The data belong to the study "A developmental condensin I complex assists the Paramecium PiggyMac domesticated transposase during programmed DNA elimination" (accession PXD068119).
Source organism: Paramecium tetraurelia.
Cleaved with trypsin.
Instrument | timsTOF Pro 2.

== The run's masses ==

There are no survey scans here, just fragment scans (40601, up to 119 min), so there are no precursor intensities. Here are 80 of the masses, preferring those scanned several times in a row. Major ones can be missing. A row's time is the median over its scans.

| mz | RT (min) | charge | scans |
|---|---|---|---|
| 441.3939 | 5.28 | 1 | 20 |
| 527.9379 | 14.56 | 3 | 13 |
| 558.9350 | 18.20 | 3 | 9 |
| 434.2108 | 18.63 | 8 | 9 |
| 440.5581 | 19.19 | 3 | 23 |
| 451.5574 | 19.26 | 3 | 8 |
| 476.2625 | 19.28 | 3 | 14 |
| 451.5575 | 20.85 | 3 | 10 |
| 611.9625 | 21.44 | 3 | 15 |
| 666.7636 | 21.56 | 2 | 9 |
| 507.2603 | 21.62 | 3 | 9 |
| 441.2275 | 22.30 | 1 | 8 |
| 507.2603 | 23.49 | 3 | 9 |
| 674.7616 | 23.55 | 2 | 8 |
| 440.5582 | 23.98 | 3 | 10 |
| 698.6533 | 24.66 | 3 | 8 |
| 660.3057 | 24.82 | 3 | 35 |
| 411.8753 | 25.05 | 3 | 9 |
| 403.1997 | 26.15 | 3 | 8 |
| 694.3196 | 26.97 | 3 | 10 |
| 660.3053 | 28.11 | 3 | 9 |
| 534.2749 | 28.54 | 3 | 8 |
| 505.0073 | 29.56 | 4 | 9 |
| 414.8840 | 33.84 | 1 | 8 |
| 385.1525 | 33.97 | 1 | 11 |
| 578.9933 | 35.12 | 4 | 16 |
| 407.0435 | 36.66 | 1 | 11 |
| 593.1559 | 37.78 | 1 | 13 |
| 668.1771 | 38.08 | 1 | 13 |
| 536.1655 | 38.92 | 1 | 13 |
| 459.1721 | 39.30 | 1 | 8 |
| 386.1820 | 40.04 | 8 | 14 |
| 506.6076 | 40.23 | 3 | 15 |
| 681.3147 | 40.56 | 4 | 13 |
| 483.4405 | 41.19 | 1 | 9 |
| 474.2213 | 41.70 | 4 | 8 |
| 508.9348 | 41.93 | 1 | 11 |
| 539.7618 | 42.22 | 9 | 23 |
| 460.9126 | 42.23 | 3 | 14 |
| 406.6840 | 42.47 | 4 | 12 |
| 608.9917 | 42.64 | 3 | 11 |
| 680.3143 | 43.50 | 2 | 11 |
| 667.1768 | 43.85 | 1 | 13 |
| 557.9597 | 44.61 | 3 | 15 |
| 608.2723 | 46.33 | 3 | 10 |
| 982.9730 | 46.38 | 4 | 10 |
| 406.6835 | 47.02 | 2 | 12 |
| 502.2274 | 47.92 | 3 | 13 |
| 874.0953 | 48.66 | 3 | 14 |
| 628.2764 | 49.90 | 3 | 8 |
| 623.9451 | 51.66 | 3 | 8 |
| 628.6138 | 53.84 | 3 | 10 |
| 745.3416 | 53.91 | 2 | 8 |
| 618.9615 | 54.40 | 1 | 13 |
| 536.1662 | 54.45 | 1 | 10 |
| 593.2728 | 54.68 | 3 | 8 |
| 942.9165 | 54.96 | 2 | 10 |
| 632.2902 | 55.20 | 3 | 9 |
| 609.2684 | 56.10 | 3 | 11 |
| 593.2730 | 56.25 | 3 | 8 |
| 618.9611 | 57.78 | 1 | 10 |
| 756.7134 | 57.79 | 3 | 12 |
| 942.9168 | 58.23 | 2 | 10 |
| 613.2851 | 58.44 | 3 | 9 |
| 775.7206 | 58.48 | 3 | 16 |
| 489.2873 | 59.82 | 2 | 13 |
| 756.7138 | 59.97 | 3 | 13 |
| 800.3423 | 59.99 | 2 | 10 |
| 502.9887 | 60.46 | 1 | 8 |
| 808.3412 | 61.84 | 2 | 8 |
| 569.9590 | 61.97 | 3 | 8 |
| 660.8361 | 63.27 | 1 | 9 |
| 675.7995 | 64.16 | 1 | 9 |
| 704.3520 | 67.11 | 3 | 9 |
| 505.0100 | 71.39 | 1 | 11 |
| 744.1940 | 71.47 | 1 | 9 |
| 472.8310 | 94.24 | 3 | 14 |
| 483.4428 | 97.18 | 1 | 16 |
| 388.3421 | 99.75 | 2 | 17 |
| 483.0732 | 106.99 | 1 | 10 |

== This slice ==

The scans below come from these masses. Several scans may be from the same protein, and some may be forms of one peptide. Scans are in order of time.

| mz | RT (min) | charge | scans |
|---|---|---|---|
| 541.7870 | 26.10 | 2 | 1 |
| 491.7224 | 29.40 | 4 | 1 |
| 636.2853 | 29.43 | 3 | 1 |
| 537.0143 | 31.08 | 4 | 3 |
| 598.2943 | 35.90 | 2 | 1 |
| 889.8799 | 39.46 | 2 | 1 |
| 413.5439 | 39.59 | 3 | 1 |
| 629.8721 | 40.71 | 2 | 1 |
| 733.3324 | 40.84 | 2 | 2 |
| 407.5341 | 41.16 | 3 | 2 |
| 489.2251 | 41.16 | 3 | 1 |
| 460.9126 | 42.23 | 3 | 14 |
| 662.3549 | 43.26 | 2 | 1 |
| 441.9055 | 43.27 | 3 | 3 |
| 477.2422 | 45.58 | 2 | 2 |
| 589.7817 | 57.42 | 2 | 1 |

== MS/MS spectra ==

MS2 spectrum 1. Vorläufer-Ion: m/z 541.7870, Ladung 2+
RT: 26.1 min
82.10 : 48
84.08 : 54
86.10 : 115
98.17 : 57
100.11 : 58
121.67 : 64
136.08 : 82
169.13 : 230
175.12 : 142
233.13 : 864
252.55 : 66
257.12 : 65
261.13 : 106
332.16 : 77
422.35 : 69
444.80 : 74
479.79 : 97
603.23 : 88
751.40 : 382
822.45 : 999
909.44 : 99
Match: M(ox)IASDVFKR (tentative, 60%); else another sequence or form (tentative, 40%)
From: RNA helicase (GSPATT00013345001, A0D4B2), if the peptide is right
Interpreted peaks:
| m/z | ion |
|---|---|
| 822.45 | y7 |
| 233.13 | a2 |
| 751.40 | y6 |
| 175.12 | y1 |
| 86.10 | Imm-L/I |
| 261.13 | b2 |
| 332.16 | b3 |
| 84.08 | Imm-K-NH3 |

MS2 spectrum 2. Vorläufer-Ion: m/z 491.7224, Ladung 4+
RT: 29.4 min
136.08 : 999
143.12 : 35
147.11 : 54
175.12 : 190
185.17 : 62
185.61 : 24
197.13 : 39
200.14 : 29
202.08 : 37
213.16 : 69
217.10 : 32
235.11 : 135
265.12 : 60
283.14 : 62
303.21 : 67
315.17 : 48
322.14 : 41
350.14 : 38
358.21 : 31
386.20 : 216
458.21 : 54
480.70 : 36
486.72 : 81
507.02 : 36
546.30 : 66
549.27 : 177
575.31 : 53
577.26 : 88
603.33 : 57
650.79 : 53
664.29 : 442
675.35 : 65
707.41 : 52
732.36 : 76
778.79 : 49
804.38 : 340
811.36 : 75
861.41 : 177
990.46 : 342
Match: KADAYDFYEEE(cam)NEKR (doubtful, 25%); else KADAYDFYEE(cam)ENEKR (doubtful, 20%); else KADAYDFYE(cam)EENEKR (doubtful, 20%); else KADAYDFYEEENE(cam)KR (doubtful, 10%); else another sequence or form (doubtful, 25%)
From: RNA helicase (GSPATT00013345001, A0D4B2), if the peptide is right
Interpreted peaks under the best match:
| m/z | ion |
|---|---|
| 136.08 | Imm-Y |
| 664.29 | b6 |
| 990.46 | y7 |
| 386.20 | b4 |
| 175.12 | y1 |
| 861.41 | y6 |
| 549.27 | b5 |
| 235.11 | AY internal |
| 577.26 | y8(2+) |
| 486.72 | y7-H2O(2+) |
| 732.36 | y5 |
| 811.36 | b7 |
| 303.21 | y2 |
| 546.30 | y4 |
| 650.79 | y9(2+) |
| 315.17 | b3 |
| 350.14 | DAY internal |
| 200.14 | b2 |

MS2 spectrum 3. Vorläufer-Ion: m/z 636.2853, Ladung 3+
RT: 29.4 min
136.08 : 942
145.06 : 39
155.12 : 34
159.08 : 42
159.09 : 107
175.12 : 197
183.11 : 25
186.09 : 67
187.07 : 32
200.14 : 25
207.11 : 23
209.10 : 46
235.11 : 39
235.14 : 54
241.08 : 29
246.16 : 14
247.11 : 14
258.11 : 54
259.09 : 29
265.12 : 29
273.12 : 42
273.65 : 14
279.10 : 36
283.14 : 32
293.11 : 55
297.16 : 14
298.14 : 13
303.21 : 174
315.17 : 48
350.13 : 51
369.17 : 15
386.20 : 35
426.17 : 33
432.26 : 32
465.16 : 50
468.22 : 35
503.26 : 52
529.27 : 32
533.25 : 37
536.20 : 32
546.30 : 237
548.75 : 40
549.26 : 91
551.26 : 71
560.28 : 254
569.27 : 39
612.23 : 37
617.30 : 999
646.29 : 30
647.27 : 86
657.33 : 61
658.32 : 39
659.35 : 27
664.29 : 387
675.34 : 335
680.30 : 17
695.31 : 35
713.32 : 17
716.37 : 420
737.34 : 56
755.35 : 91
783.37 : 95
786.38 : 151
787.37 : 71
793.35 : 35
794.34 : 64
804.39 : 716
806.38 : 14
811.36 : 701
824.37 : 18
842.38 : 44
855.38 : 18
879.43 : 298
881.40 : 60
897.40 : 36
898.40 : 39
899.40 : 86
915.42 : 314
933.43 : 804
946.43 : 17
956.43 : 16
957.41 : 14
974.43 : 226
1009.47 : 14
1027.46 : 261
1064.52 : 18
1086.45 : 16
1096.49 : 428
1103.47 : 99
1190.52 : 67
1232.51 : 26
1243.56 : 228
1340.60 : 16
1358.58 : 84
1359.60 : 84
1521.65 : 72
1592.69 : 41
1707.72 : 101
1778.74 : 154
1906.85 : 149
Match: KADAYDFYEEENEKR (confident, 99%)
From: RNA helicase (GSPATT00013345001, A0D4B2)
Interpreted peaks:
| m/z | ion |
|---|---|
| 136.08 | Imm-Y |
| 933.43 | y7 |
| 804.39 | y6 |
| 811.36 | b7 |
| 1096.49 | y8 |
| 664.29 | b6 |
| 675.34 | y5 |
| 915.42 | y7-H2O |
| 546.30 | y4 |
| 1243.56 | y9 |
| 974.43 | b8 |
| 175.12 | y1 |
| 303.21 | y2 |
| 1778.74 | y14 |
| 786.38 | y6-H2O |
| 1906.85 | p |
| 1707.72 | y13 |
| 1103.47 | b9 |
| 783.37 | a7 |
| 549.26 | b5 |
| 647.27 | b6-NH3 |
| 1358.58 | y10 |
| 1521.65 | y11 |
| 794.34 | b7-NH3 |
| 657.33 | y5-H2O |
| 293.11 | YE internal |
| 258.11 | ADA internal |
| 350.13 | DAY internal |
| 465.16 | DAYD internal |
| 315.17 | b3 |
| 159.08 | AD-CO internal |
| 1592.69 | y12 |
| 548.75 | y8(2+) |
| 235.11 | AY internal |
| 658.32 | y5-NH3 |
| 279.10 | YD internal |
| 386.20 | b4 |
| 793.35 | b7-H2O |
| 426.17 | YDF internal |
| 529.27 | y4-NH3 |
| 187.07 | AD internal |
| 432.26 | y3 |
| 646.29 | b6-H2O |
| 259.09 | EE internal |
| 265.12 | YE-CO internal |
| 241.08 | EE-H2O internal |
| 1232.51 | b10 |
| 200.14 | b2 |
| 183.11 | b2-NH3 |
| 207.11 | AY-CO internal |
| 946.43 | a8 |
| 369.17 | b4-NH3 |
| 297.16 | b3-H2O |
| 273.65 | y4(2+) |
| 298.14 | b3-NH3 |

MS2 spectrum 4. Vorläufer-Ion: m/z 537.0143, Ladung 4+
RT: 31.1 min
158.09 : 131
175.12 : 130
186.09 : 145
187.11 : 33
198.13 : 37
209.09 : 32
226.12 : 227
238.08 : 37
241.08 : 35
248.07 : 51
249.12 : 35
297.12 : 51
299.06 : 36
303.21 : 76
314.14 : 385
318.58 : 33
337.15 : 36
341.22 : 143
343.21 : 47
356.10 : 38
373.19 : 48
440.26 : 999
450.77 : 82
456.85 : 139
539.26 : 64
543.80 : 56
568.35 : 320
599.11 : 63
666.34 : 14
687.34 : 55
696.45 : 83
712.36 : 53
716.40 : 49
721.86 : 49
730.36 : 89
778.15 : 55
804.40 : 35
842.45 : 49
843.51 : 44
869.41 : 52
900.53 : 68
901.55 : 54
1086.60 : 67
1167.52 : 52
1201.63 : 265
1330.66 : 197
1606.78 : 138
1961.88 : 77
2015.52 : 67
Match: NAQPQFEEDADGFKKPPAR (confident, 99%)
From: RNA helicase (GSPATT00013345001, A0D4B2)
Interpreted peaks:
| m/z | ion |
|---|---|
| 440.26 | y4 |
| 314.14 | b3 |
| 568.35 | y5 |
| 1201.63 | y11 |
| 226.12 | QP internal |
| 1330.66 | y12 |
| 186.09 | b2 |
| 1606.78 | y14 |
| 158.09 | a2 |
| 175.12 | y1 |
| 730.36 | y13(2+) |
| 696.45 | y6 |
| 450.77 | y8(2+) |
| 900.53 | y8 |
| 1086.60 | y10 |
| 539.26 | b5 |
| 543.80 | y10(2+) |
| 297.12 | b3-NH3 |
| 373.19 | PQF internal |
| 343.21 | y3 |
| 843.51 | y7 |

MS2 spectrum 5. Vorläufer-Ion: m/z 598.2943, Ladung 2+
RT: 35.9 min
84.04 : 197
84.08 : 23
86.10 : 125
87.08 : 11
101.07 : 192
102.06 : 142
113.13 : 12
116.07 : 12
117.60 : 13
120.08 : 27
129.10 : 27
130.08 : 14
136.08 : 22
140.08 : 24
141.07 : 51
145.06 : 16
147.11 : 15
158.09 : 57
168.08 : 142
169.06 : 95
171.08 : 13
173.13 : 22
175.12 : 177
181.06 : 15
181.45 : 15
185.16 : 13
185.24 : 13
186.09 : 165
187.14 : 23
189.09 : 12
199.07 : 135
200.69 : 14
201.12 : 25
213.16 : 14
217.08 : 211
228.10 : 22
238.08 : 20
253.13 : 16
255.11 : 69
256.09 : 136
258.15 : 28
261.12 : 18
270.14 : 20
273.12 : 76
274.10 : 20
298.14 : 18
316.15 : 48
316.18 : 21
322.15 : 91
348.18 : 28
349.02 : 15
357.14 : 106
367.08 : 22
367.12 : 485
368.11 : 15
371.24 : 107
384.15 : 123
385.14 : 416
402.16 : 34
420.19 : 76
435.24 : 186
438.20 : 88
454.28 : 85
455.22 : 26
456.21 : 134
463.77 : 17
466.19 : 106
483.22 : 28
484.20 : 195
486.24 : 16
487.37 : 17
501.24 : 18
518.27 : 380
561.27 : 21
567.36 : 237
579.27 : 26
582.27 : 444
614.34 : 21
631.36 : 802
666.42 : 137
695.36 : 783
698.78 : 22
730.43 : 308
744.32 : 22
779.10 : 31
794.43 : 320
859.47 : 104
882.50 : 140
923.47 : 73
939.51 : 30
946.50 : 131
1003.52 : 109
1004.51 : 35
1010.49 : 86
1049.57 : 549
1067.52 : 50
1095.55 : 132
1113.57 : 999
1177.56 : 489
Match: QGSEVLM(ox)LM(ox)R (confident, 99%)
From: RNA helicase (GSPATT00013345001, A0D4B2)
Interpreted peaks:
| m/z | ion |
|---|---|
| 631.36 | y5-CH4SO |
| 695.36 | y5 |
| 582.27 | y4 |
| 385.14 | b4-NH3 |
| 518.27 | y4-CH4SO |
| 794.43 | y6 |
| 730.43 | y6-CH4SO |
| 84.04 | Imm-E-H2O |
| 484.20 | b5-NH3 |
| 101.07 | a1 |
| 435.24 | y3 |
| 175.12 | y1 |
| 186.09 | b2 |
| 102.06 | Imm-E |
| 168.08 | b2-H2O |
| 256.09 | b3-NH3 |
| 946.50 | y8-CH4SO |
| 86.10 | Imm-L/I |
| 384.15 | b4-H2O |
| 1003.52 | y9-CH4SO |
| 371.24 | y3-CH4SO |
| 859.47 | y7-CH4SO |
| 169.06 | b2-NH3 |
| 322.15 | y2 |
| 1010.49 | y8 |
| 273.12 | b3 |
| 923.47 | y7 |
| 255.11 | b3-H2O |
| 158.09 | a2 |
| 1067.52 | y9 |
| 316.15 | SEV internal |
| 402.16 | b4 |
| 258.15 | y2-CH4SO |
| 483.22 | b5-H2O |
| 348.18 | y5(2+) |
| 744.32 | b7-NH3 |
| 316.18 | y5-CH4SO(2+) |
| 274.10 | GSE internal |
| 298.14 | SEV-H2O internal |

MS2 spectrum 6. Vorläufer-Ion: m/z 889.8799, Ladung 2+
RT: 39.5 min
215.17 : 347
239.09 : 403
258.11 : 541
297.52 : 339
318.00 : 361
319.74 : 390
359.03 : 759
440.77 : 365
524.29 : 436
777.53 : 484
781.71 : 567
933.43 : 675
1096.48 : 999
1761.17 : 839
Match: ADAYDFYEEENEKR (tentative, 60%); else another sequence or form (tentative, 40%)
From: RNA helicase (GSPATT00013345001, A0D4B2), if the peptide is right
Interpreted peaks:
| m/z | ion |
|---|---|
| 1096.48 | y8 |
| 933.43 | y7 |
| 258.11 | b3 |

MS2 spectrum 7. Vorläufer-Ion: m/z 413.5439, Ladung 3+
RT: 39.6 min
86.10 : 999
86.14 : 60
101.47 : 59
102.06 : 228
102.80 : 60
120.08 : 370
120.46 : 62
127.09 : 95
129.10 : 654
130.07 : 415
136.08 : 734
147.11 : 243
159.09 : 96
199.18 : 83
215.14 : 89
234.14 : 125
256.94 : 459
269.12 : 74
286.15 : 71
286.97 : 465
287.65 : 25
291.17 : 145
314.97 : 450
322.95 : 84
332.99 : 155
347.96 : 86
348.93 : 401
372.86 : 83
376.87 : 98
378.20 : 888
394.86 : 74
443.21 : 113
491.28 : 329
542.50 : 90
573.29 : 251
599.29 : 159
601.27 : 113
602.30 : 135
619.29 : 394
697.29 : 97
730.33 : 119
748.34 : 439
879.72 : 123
Match: ERFWELSGSK (confident, 99%)
From: RNA helicase (GSPATT00013345001, A0D4B2)
Interpreted peaks:
| m/z | ion |
|---|---|
| 86.10 | Imm-L/I |
| 378.20 | y4 |
| 129.10 | y1-H2O |
| 748.34 | b5 |
| 120.08 | Imm-F |
| 491.28 | y5 |
| 147.11 | y1 |
| 102.06 | a1 |
| 291.17 | y3 |
| 234.14 | y2 |
| 730.33 | b5-H2O |
| 159.09 | Imm-W |
| 269.12 | b2-NH3 |
| 286.15 | b2 |

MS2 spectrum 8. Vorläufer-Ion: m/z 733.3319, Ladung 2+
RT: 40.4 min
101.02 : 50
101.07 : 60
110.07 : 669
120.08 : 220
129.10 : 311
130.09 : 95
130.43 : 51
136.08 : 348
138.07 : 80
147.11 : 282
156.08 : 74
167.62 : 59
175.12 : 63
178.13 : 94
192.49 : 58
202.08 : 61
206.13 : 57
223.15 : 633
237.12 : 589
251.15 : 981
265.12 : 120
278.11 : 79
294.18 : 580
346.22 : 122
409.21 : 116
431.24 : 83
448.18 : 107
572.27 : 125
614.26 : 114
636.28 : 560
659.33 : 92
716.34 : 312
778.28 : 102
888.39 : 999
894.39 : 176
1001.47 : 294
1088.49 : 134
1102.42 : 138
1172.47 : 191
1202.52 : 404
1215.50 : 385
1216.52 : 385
Match: HLLNEDGDYDFK (confident, 99%)
From: RNA helicase (GSPATT00013345001, A0D4B2)
Interpreted peaks:
| m/z | ion |
|---|---|
| 251.15 | b2 |
| 110.07 | Imm-H |
| 223.15 | a2 |
| 294.18 | y2 |
| 1216.52 | y10 iso1 |
| 1215.50 | y10 |
| 136.08 | Imm-Y |
| 129.10 | y1-H2O |
| 147.11 | y1 |
| 120.08 | Imm-F |
| 1172.47 | b10 |
| 894.39 | b8 |
| 1102.42 | y9 |
| 572.27 | y4 |
| 346.22 | b3-H2O |
| 409.21 | y3 |
| 130.09 | y1-NH3 |

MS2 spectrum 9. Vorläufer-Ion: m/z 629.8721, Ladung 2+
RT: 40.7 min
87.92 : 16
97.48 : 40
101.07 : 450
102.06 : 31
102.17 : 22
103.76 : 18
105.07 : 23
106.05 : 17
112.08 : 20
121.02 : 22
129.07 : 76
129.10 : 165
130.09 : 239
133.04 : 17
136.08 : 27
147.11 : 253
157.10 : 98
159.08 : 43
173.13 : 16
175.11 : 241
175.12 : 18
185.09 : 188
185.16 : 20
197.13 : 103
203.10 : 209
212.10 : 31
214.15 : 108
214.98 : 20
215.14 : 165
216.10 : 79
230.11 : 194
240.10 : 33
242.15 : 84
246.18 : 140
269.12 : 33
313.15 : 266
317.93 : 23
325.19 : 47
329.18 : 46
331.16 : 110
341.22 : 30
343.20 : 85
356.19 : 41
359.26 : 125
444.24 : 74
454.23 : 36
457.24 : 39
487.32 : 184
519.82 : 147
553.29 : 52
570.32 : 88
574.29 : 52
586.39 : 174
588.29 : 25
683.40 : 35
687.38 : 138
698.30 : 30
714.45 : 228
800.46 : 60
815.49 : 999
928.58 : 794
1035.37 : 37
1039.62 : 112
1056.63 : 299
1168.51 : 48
Match: TTQLTQVQIVK (confident, 99%)
From: RNA helicase (GSPATT00013345001, A0D4B2)
Interpreted peaks:
| m/z | ion |
|---|---|
| 815.49 | y7 |
| 928.58 | y8 |
| 101.07 | Imm-Q |
| 1056.63 | y9 |
| 313.15 | b3-H2O |
| 147.11 | y1 |
| 175.11 | a2 |
| 130.09 | y1-NH3 |
| 714.45 | y6 |
| 203.10 | b2 |
| 230.11 | TQ internal |
| 185.09 | b2-H2O |
| 487.32 | y4 |
| 586.39 | y5 |
| 129.10 | y1-H2O |
| 215.14 | LT internal |
| 519.82 | y9-H2O(2+) |
| 246.18 | y2 |
| 359.26 | y3 |
| 1039.62 | y9-NH3 |
| 331.16 | b3 |
| 214.15 | QL-CO internal |
| 197.13 | LT-H2O internal |
| 343.20 | TQL internal |
| 242.15 | QL internal |
| 444.24 | b4 |
| 325.19 | TQL-H2O internal |
| 329.18 | TQV internal |
| 356.19 | QVQ internal |
| 457.24 | TQVQ internal |
| 212.10 | TQ-H2O internal |
| 341.22 | VQI internal |

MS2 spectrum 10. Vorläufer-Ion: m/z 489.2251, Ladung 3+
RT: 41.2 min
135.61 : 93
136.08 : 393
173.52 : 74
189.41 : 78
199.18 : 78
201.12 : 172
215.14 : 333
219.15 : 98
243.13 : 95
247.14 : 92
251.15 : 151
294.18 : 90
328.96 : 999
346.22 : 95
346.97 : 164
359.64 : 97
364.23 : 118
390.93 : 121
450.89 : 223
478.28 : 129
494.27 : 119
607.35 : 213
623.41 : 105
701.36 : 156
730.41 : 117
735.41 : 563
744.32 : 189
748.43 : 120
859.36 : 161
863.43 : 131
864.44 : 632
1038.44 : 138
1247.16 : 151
Match: HLLNEDGDYDFK (confident, 99%)
From: RNA helicase (GSPATT00013345001, A0D4B2)
Interpreted peaks:
| m/z | ion |
|---|---|
| 136.08 | Imm-Y |
| 744.32 | y6 |
| 859.36 | y7 |
| 251.15 | b2 |
| 478.28 | b4 |
| 364.23 | b3 |
| 346.22 | b3-H2O |
| 294.18 | y2 |

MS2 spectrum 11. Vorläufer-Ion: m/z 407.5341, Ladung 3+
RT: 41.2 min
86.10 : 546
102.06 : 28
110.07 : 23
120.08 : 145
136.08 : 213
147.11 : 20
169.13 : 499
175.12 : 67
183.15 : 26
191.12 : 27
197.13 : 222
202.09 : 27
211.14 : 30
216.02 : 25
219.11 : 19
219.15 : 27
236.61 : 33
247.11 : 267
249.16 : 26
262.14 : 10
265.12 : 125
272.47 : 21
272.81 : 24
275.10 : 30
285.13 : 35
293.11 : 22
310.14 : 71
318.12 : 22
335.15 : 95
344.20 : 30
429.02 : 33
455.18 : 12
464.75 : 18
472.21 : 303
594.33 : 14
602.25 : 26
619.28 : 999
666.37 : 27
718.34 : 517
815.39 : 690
Match: EYLPVFHC(cam)R (confident, 99%)
From: RNA helicase (GSPATT00013345001, A0D4B2)
Interpreted peaks:
| m/z | ion |
|---|---|
| 619.28 | y4 |
| 815.39 | y6 |
| 86.10 | Imm-L/I |
| 718.34 | y5 |
| 169.13 | PV-CO internal |
| 472.21 | y3 |
| 197.13 | PV internal |
| 136.08 | Imm-Y |
| 120.08 | Imm-F |
| 265.12 | a2 |
| 335.15 | y2 |
| 310.14 | y4(2+) |
| 175.12 | y1 |
| 285.13 | FH internal |
| 236.61 | y3(2+) |
| 211.14 | LP internal |
| 275.10 | b2-H2O |
| 344.20 | PVF internal |
| 102.06 | a1 |
| 602.25 | y4-NH3 |
| 183.15 | LP-CO internal |
| 110.07 | Imm-H |
| 318.12 | y2-NH3 |
| 293.11 | b2 |
| 272.47 | y6(3+) |
| 464.75 | y7(2+) |
| 455.18 | y3-NH3 |

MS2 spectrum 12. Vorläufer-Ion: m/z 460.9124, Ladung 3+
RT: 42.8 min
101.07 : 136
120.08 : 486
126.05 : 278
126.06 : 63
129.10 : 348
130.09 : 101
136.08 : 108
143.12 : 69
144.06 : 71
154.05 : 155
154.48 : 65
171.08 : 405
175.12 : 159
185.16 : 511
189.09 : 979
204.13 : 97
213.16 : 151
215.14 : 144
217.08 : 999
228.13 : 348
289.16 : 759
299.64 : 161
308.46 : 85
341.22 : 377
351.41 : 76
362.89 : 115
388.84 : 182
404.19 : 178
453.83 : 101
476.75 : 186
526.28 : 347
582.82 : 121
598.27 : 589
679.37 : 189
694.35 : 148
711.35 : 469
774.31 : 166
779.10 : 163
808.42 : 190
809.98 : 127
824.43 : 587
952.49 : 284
Match: SELVQLLH(cam)DNR (leaning, 75%); else another sequence or form (doubtful, 25%)
From: RNA helicase (GSPATT00013345001, A0D4B2), if the peptide is right
Interpreted peaks:
| m/z | ion |
|---|---|
| 217.08 | b2 |
| 189.09 | a2 |
| 289.16 | y2 |
| 598.27 | y4 |
| 824.43 | y6 |
| 185.16 | LV-CO internal |
| 711.35 | y5 |
| 341.22 | LVQ internal |
| 228.13 | VQ internal |
| 526.28 | y8(2+) |
| 952.49 | y7 |
| 476.75 | y7(2+) |
| 404.19 | y3 |
| 299.64 | y4(2+) |
| 175.12 | y1 |
| 213.16 | LV internal |
| 101.07 | Imm-Q |
| 582.82 | y9(2+) |

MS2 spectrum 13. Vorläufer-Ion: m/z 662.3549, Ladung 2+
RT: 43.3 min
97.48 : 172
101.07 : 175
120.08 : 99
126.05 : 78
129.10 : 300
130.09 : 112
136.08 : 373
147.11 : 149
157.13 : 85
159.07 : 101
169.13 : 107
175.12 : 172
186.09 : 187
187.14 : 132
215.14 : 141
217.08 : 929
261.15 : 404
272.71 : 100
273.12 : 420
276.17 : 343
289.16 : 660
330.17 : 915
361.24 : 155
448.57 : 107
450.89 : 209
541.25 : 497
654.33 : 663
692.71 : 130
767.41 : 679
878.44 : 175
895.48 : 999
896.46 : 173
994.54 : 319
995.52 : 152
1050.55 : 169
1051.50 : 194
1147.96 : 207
Match: SELVQLLHDNR (confident, 99%)
From: RNA helicase (GSPATT00013345001, A0D4B2)
Interpreted peaks:
| m/z | ion |
|---|---|
| 895.48 | y7 |
| 217.08 | b2 |
| 330.17 | b3 |
| 767.41 | y6 |
| 654.33 | y5 |
| 289.16 | y2 |
| 541.25 | y4 |
| 994.54 | y8 |
| 878.44 | y7-NH3 |
| 101.07 | Imm-Q |
| 175.12 | y1 |

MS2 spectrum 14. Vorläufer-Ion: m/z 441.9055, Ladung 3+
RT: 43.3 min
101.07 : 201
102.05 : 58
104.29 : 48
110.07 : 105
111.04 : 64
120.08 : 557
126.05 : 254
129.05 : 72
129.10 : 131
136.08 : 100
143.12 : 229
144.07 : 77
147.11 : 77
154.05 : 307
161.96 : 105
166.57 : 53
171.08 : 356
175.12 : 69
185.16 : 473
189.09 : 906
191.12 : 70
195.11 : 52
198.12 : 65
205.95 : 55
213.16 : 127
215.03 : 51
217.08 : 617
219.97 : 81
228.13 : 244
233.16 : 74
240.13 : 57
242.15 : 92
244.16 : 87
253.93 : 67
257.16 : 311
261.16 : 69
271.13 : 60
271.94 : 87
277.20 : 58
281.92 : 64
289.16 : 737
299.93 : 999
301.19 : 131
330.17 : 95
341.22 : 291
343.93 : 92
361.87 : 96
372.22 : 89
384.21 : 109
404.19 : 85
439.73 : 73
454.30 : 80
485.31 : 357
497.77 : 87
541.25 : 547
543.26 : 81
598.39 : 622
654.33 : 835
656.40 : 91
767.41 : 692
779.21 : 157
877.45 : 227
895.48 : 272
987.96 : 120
Same neutral mass as scan 13, in a different charge state and at about the same time. Shared peaks include scan 13's b2, b3, y1, y2, y4, y5, y6 and y7.
Match: SELVQLLHDNR (confident, 99%)
From: RNA helicase (GSPATT00013345001, A0D4B2)
Interpreted peaks:
| m/z | ion |
|---|---|
| 189.09 | a2 |
| 654.33 | y5 |
| 289.16 | y2 |
| 767.41 | y6 |
| 217.08 | b2 |
| 541.25 | y4 |
| 185.16 | LV-CO internal |
| 341.22 | LVQ internal |
| 895.48 | y7 |
| 228.13 | VQ internal |
| 101.07 | Imm-Q |
| 213.16 | LV internal |
| 384.21 | y6(2+) |
| 110.07 | Imm-H |
| 330.17 | b3 |
| 242.15 | QL internal |
| 497.77 | y8(2+) |
| 404.19 | y3 |
| 454.30 | LVQL internal |
| 439.73 | y7-NH3(2+) |
| 175.12 | y1 |
| 271.13 | y4(2+) |
| 102.05 | Imm-E |

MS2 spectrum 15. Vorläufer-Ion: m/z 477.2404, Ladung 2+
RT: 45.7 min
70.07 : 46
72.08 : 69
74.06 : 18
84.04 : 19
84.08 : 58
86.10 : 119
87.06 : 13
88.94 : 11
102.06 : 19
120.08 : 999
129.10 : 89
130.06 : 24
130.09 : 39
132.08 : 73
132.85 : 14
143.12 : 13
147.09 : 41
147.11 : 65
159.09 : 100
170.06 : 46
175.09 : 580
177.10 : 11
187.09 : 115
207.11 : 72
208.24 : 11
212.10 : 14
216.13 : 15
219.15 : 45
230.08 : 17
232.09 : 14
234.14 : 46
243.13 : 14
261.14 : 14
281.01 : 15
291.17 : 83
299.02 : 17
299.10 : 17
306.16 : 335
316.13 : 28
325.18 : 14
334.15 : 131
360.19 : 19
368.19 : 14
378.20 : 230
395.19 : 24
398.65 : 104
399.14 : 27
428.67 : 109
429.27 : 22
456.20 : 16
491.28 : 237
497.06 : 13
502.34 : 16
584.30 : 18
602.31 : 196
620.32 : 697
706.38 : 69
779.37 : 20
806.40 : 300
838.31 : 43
Relative to scan 7, this peptide measures about 285.14 Da lighter. Shared peaks include that scan's y1, y2, y3, y4 and y5.
Match: FWELSGSK (confident, 99%)
From: RNA helicase (GSPATT00013345001, A0D4B2)
Interpreted peaks:
| m/z | ion |
|---|---|
| 120.08 | Imm-F |
| 620.32 | y6 |
| 306.16 | a2 |
| 806.40 | y7 |
| 491.28 | y5 |
| 378.20 | y4 |
| 602.31 | y6-H2O |
| 334.15 | b2 |
| 86.10 | Imm-L/I |
| 159.09 | Imm-W |
| 129.10 | y1-H2O |
| 291.17 | y3 |
| 147.11 | y1 |
| 84.08 | Imm-K-NH3 |
| 234.14 | y2 |
| 130.09 | y1-NH3 |
| 316.13 | WE internal |
| 395.19 | y7-NH3(2+) |
| 84.04 | Imm-E-H2O |
| 360.19 | y4-H2O |
| 102.06 | Imm-E |
| 216.13 | y2-H2O |
| 232.09 | SGS internal |
| 243.13 | EL internal |

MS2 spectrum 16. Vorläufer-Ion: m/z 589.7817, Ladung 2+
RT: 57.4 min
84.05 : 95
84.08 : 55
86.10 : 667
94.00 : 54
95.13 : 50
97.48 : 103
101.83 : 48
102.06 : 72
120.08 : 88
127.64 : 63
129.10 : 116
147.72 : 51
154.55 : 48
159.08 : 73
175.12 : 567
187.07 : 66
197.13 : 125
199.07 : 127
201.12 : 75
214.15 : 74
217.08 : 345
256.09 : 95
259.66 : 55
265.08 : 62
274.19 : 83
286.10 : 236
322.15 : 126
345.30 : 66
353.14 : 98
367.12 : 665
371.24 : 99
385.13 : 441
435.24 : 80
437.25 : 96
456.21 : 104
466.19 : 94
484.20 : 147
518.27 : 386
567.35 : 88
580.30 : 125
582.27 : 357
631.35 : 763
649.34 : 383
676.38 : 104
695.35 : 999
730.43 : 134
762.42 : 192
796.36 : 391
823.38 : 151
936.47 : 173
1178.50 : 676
Relative to scan 5, the neutral mass is about 17.03 Da lighter. Recurring here: scan 5's y1, y2, y3, y4 and y5. Moved by the same mass: that scan's b3 to 256.09, b4 to 385.13.
Match: (pyro)-QGSEVLM(ox)LM(ox)R (confident, 99%)
From: RNA helicase (GSPATT00013345001, A0D4B2)
Interpreted peaks:
| m/z | ion |
|---|---|
| 695.35 | y5 |
| 631.35 | y5-CH4SO |
| 86.10 | Imm-L/I |
| 367.12 | b4-H2O |
| 175.12 | y1 |
| 385.13 | b4 |
| 518.27 | y4-CH4SO |
| 582.27 | y4 |
| 217.08 | SE internal |
| 484.20 | b5 |
| 730.43 | y6-CH4SO |
| 199.07 | SE-H2O internal |
| 322.15 | y2 |
| 456.21 | a5 |
| 371.24 | y3-CH4SO |
| 84.05 | a1 |
| 256.09 | b3 |
| 466.19 | b5-H2O |
| 435.24 | y3 |
| 102.06 | Imm-E |

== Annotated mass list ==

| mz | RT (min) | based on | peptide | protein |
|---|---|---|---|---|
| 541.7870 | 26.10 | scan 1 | M(ox)IASDVFKR (uncertain) | RNA helicase (A0D4B2), if the peptide is right |
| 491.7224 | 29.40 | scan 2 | KADAYDFYEEE(cam)NEKR (only a guess) | RNA helicase (A0D4B2), if the peptide is right |
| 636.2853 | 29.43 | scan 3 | KADAYDFYEEENEKR | RNA helicase (A0D4B2) |
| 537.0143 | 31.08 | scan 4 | NAQPQFEEDADGFKKPPAR | RNA helicase (A0D4B2) |
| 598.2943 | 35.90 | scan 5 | QGSEVLM(ox)LM(ox)R | RNA helicase (A0D4B2) |
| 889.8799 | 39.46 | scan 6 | ADAYDFYEEENEKR (uncertain) | RNA helicase (A0D4B2), if the peptide is right |
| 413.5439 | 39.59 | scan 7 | ERFWELSGSK | RNA helicase (A0D4B2) |
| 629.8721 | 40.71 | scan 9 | TTQLTQVQIVK | RNA helicase (A0D4B2) |
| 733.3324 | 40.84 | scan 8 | HLLNEDGDYDFK | RNA helicase (A0D4B2) |
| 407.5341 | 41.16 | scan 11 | EYLPVFHC(cam)R | RNA helicase (A0D4B2) |
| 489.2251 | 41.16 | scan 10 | HLLNEDGDYDFK | RNA helicase (A0D4B2) |
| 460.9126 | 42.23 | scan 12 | SELVQLLH(cam)DNR (uncertain) | RNA helicase (A0D4B2), if the peptide is right |
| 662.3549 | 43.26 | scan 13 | SELVQLLHDNR | RNA helicase (A0D4B2) |
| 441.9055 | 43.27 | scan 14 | SELVQLLHDNR | RNA helicase (A0D4B2) |
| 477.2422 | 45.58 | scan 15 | FWELSGSK | RNA helicase (A0D4B2) |
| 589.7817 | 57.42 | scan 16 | (pyro)-QGSEVLM(ox)LM(ox)R | RNA helicase (A0D4B2) |

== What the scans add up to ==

- Scans 3, 4, 5, 7, 8, 9, 10, 11, 13, 14, 15 and 16: 9 peptides of RNA helicase (GSPATT00013345001, A0D4B2). These scans cover residues 54-72, 172-186, 206-216, 228-237, 247-256, 274-285 and 315-334 of its 1059 residues. Scans 1, 2, 6 and 12 may belong here too.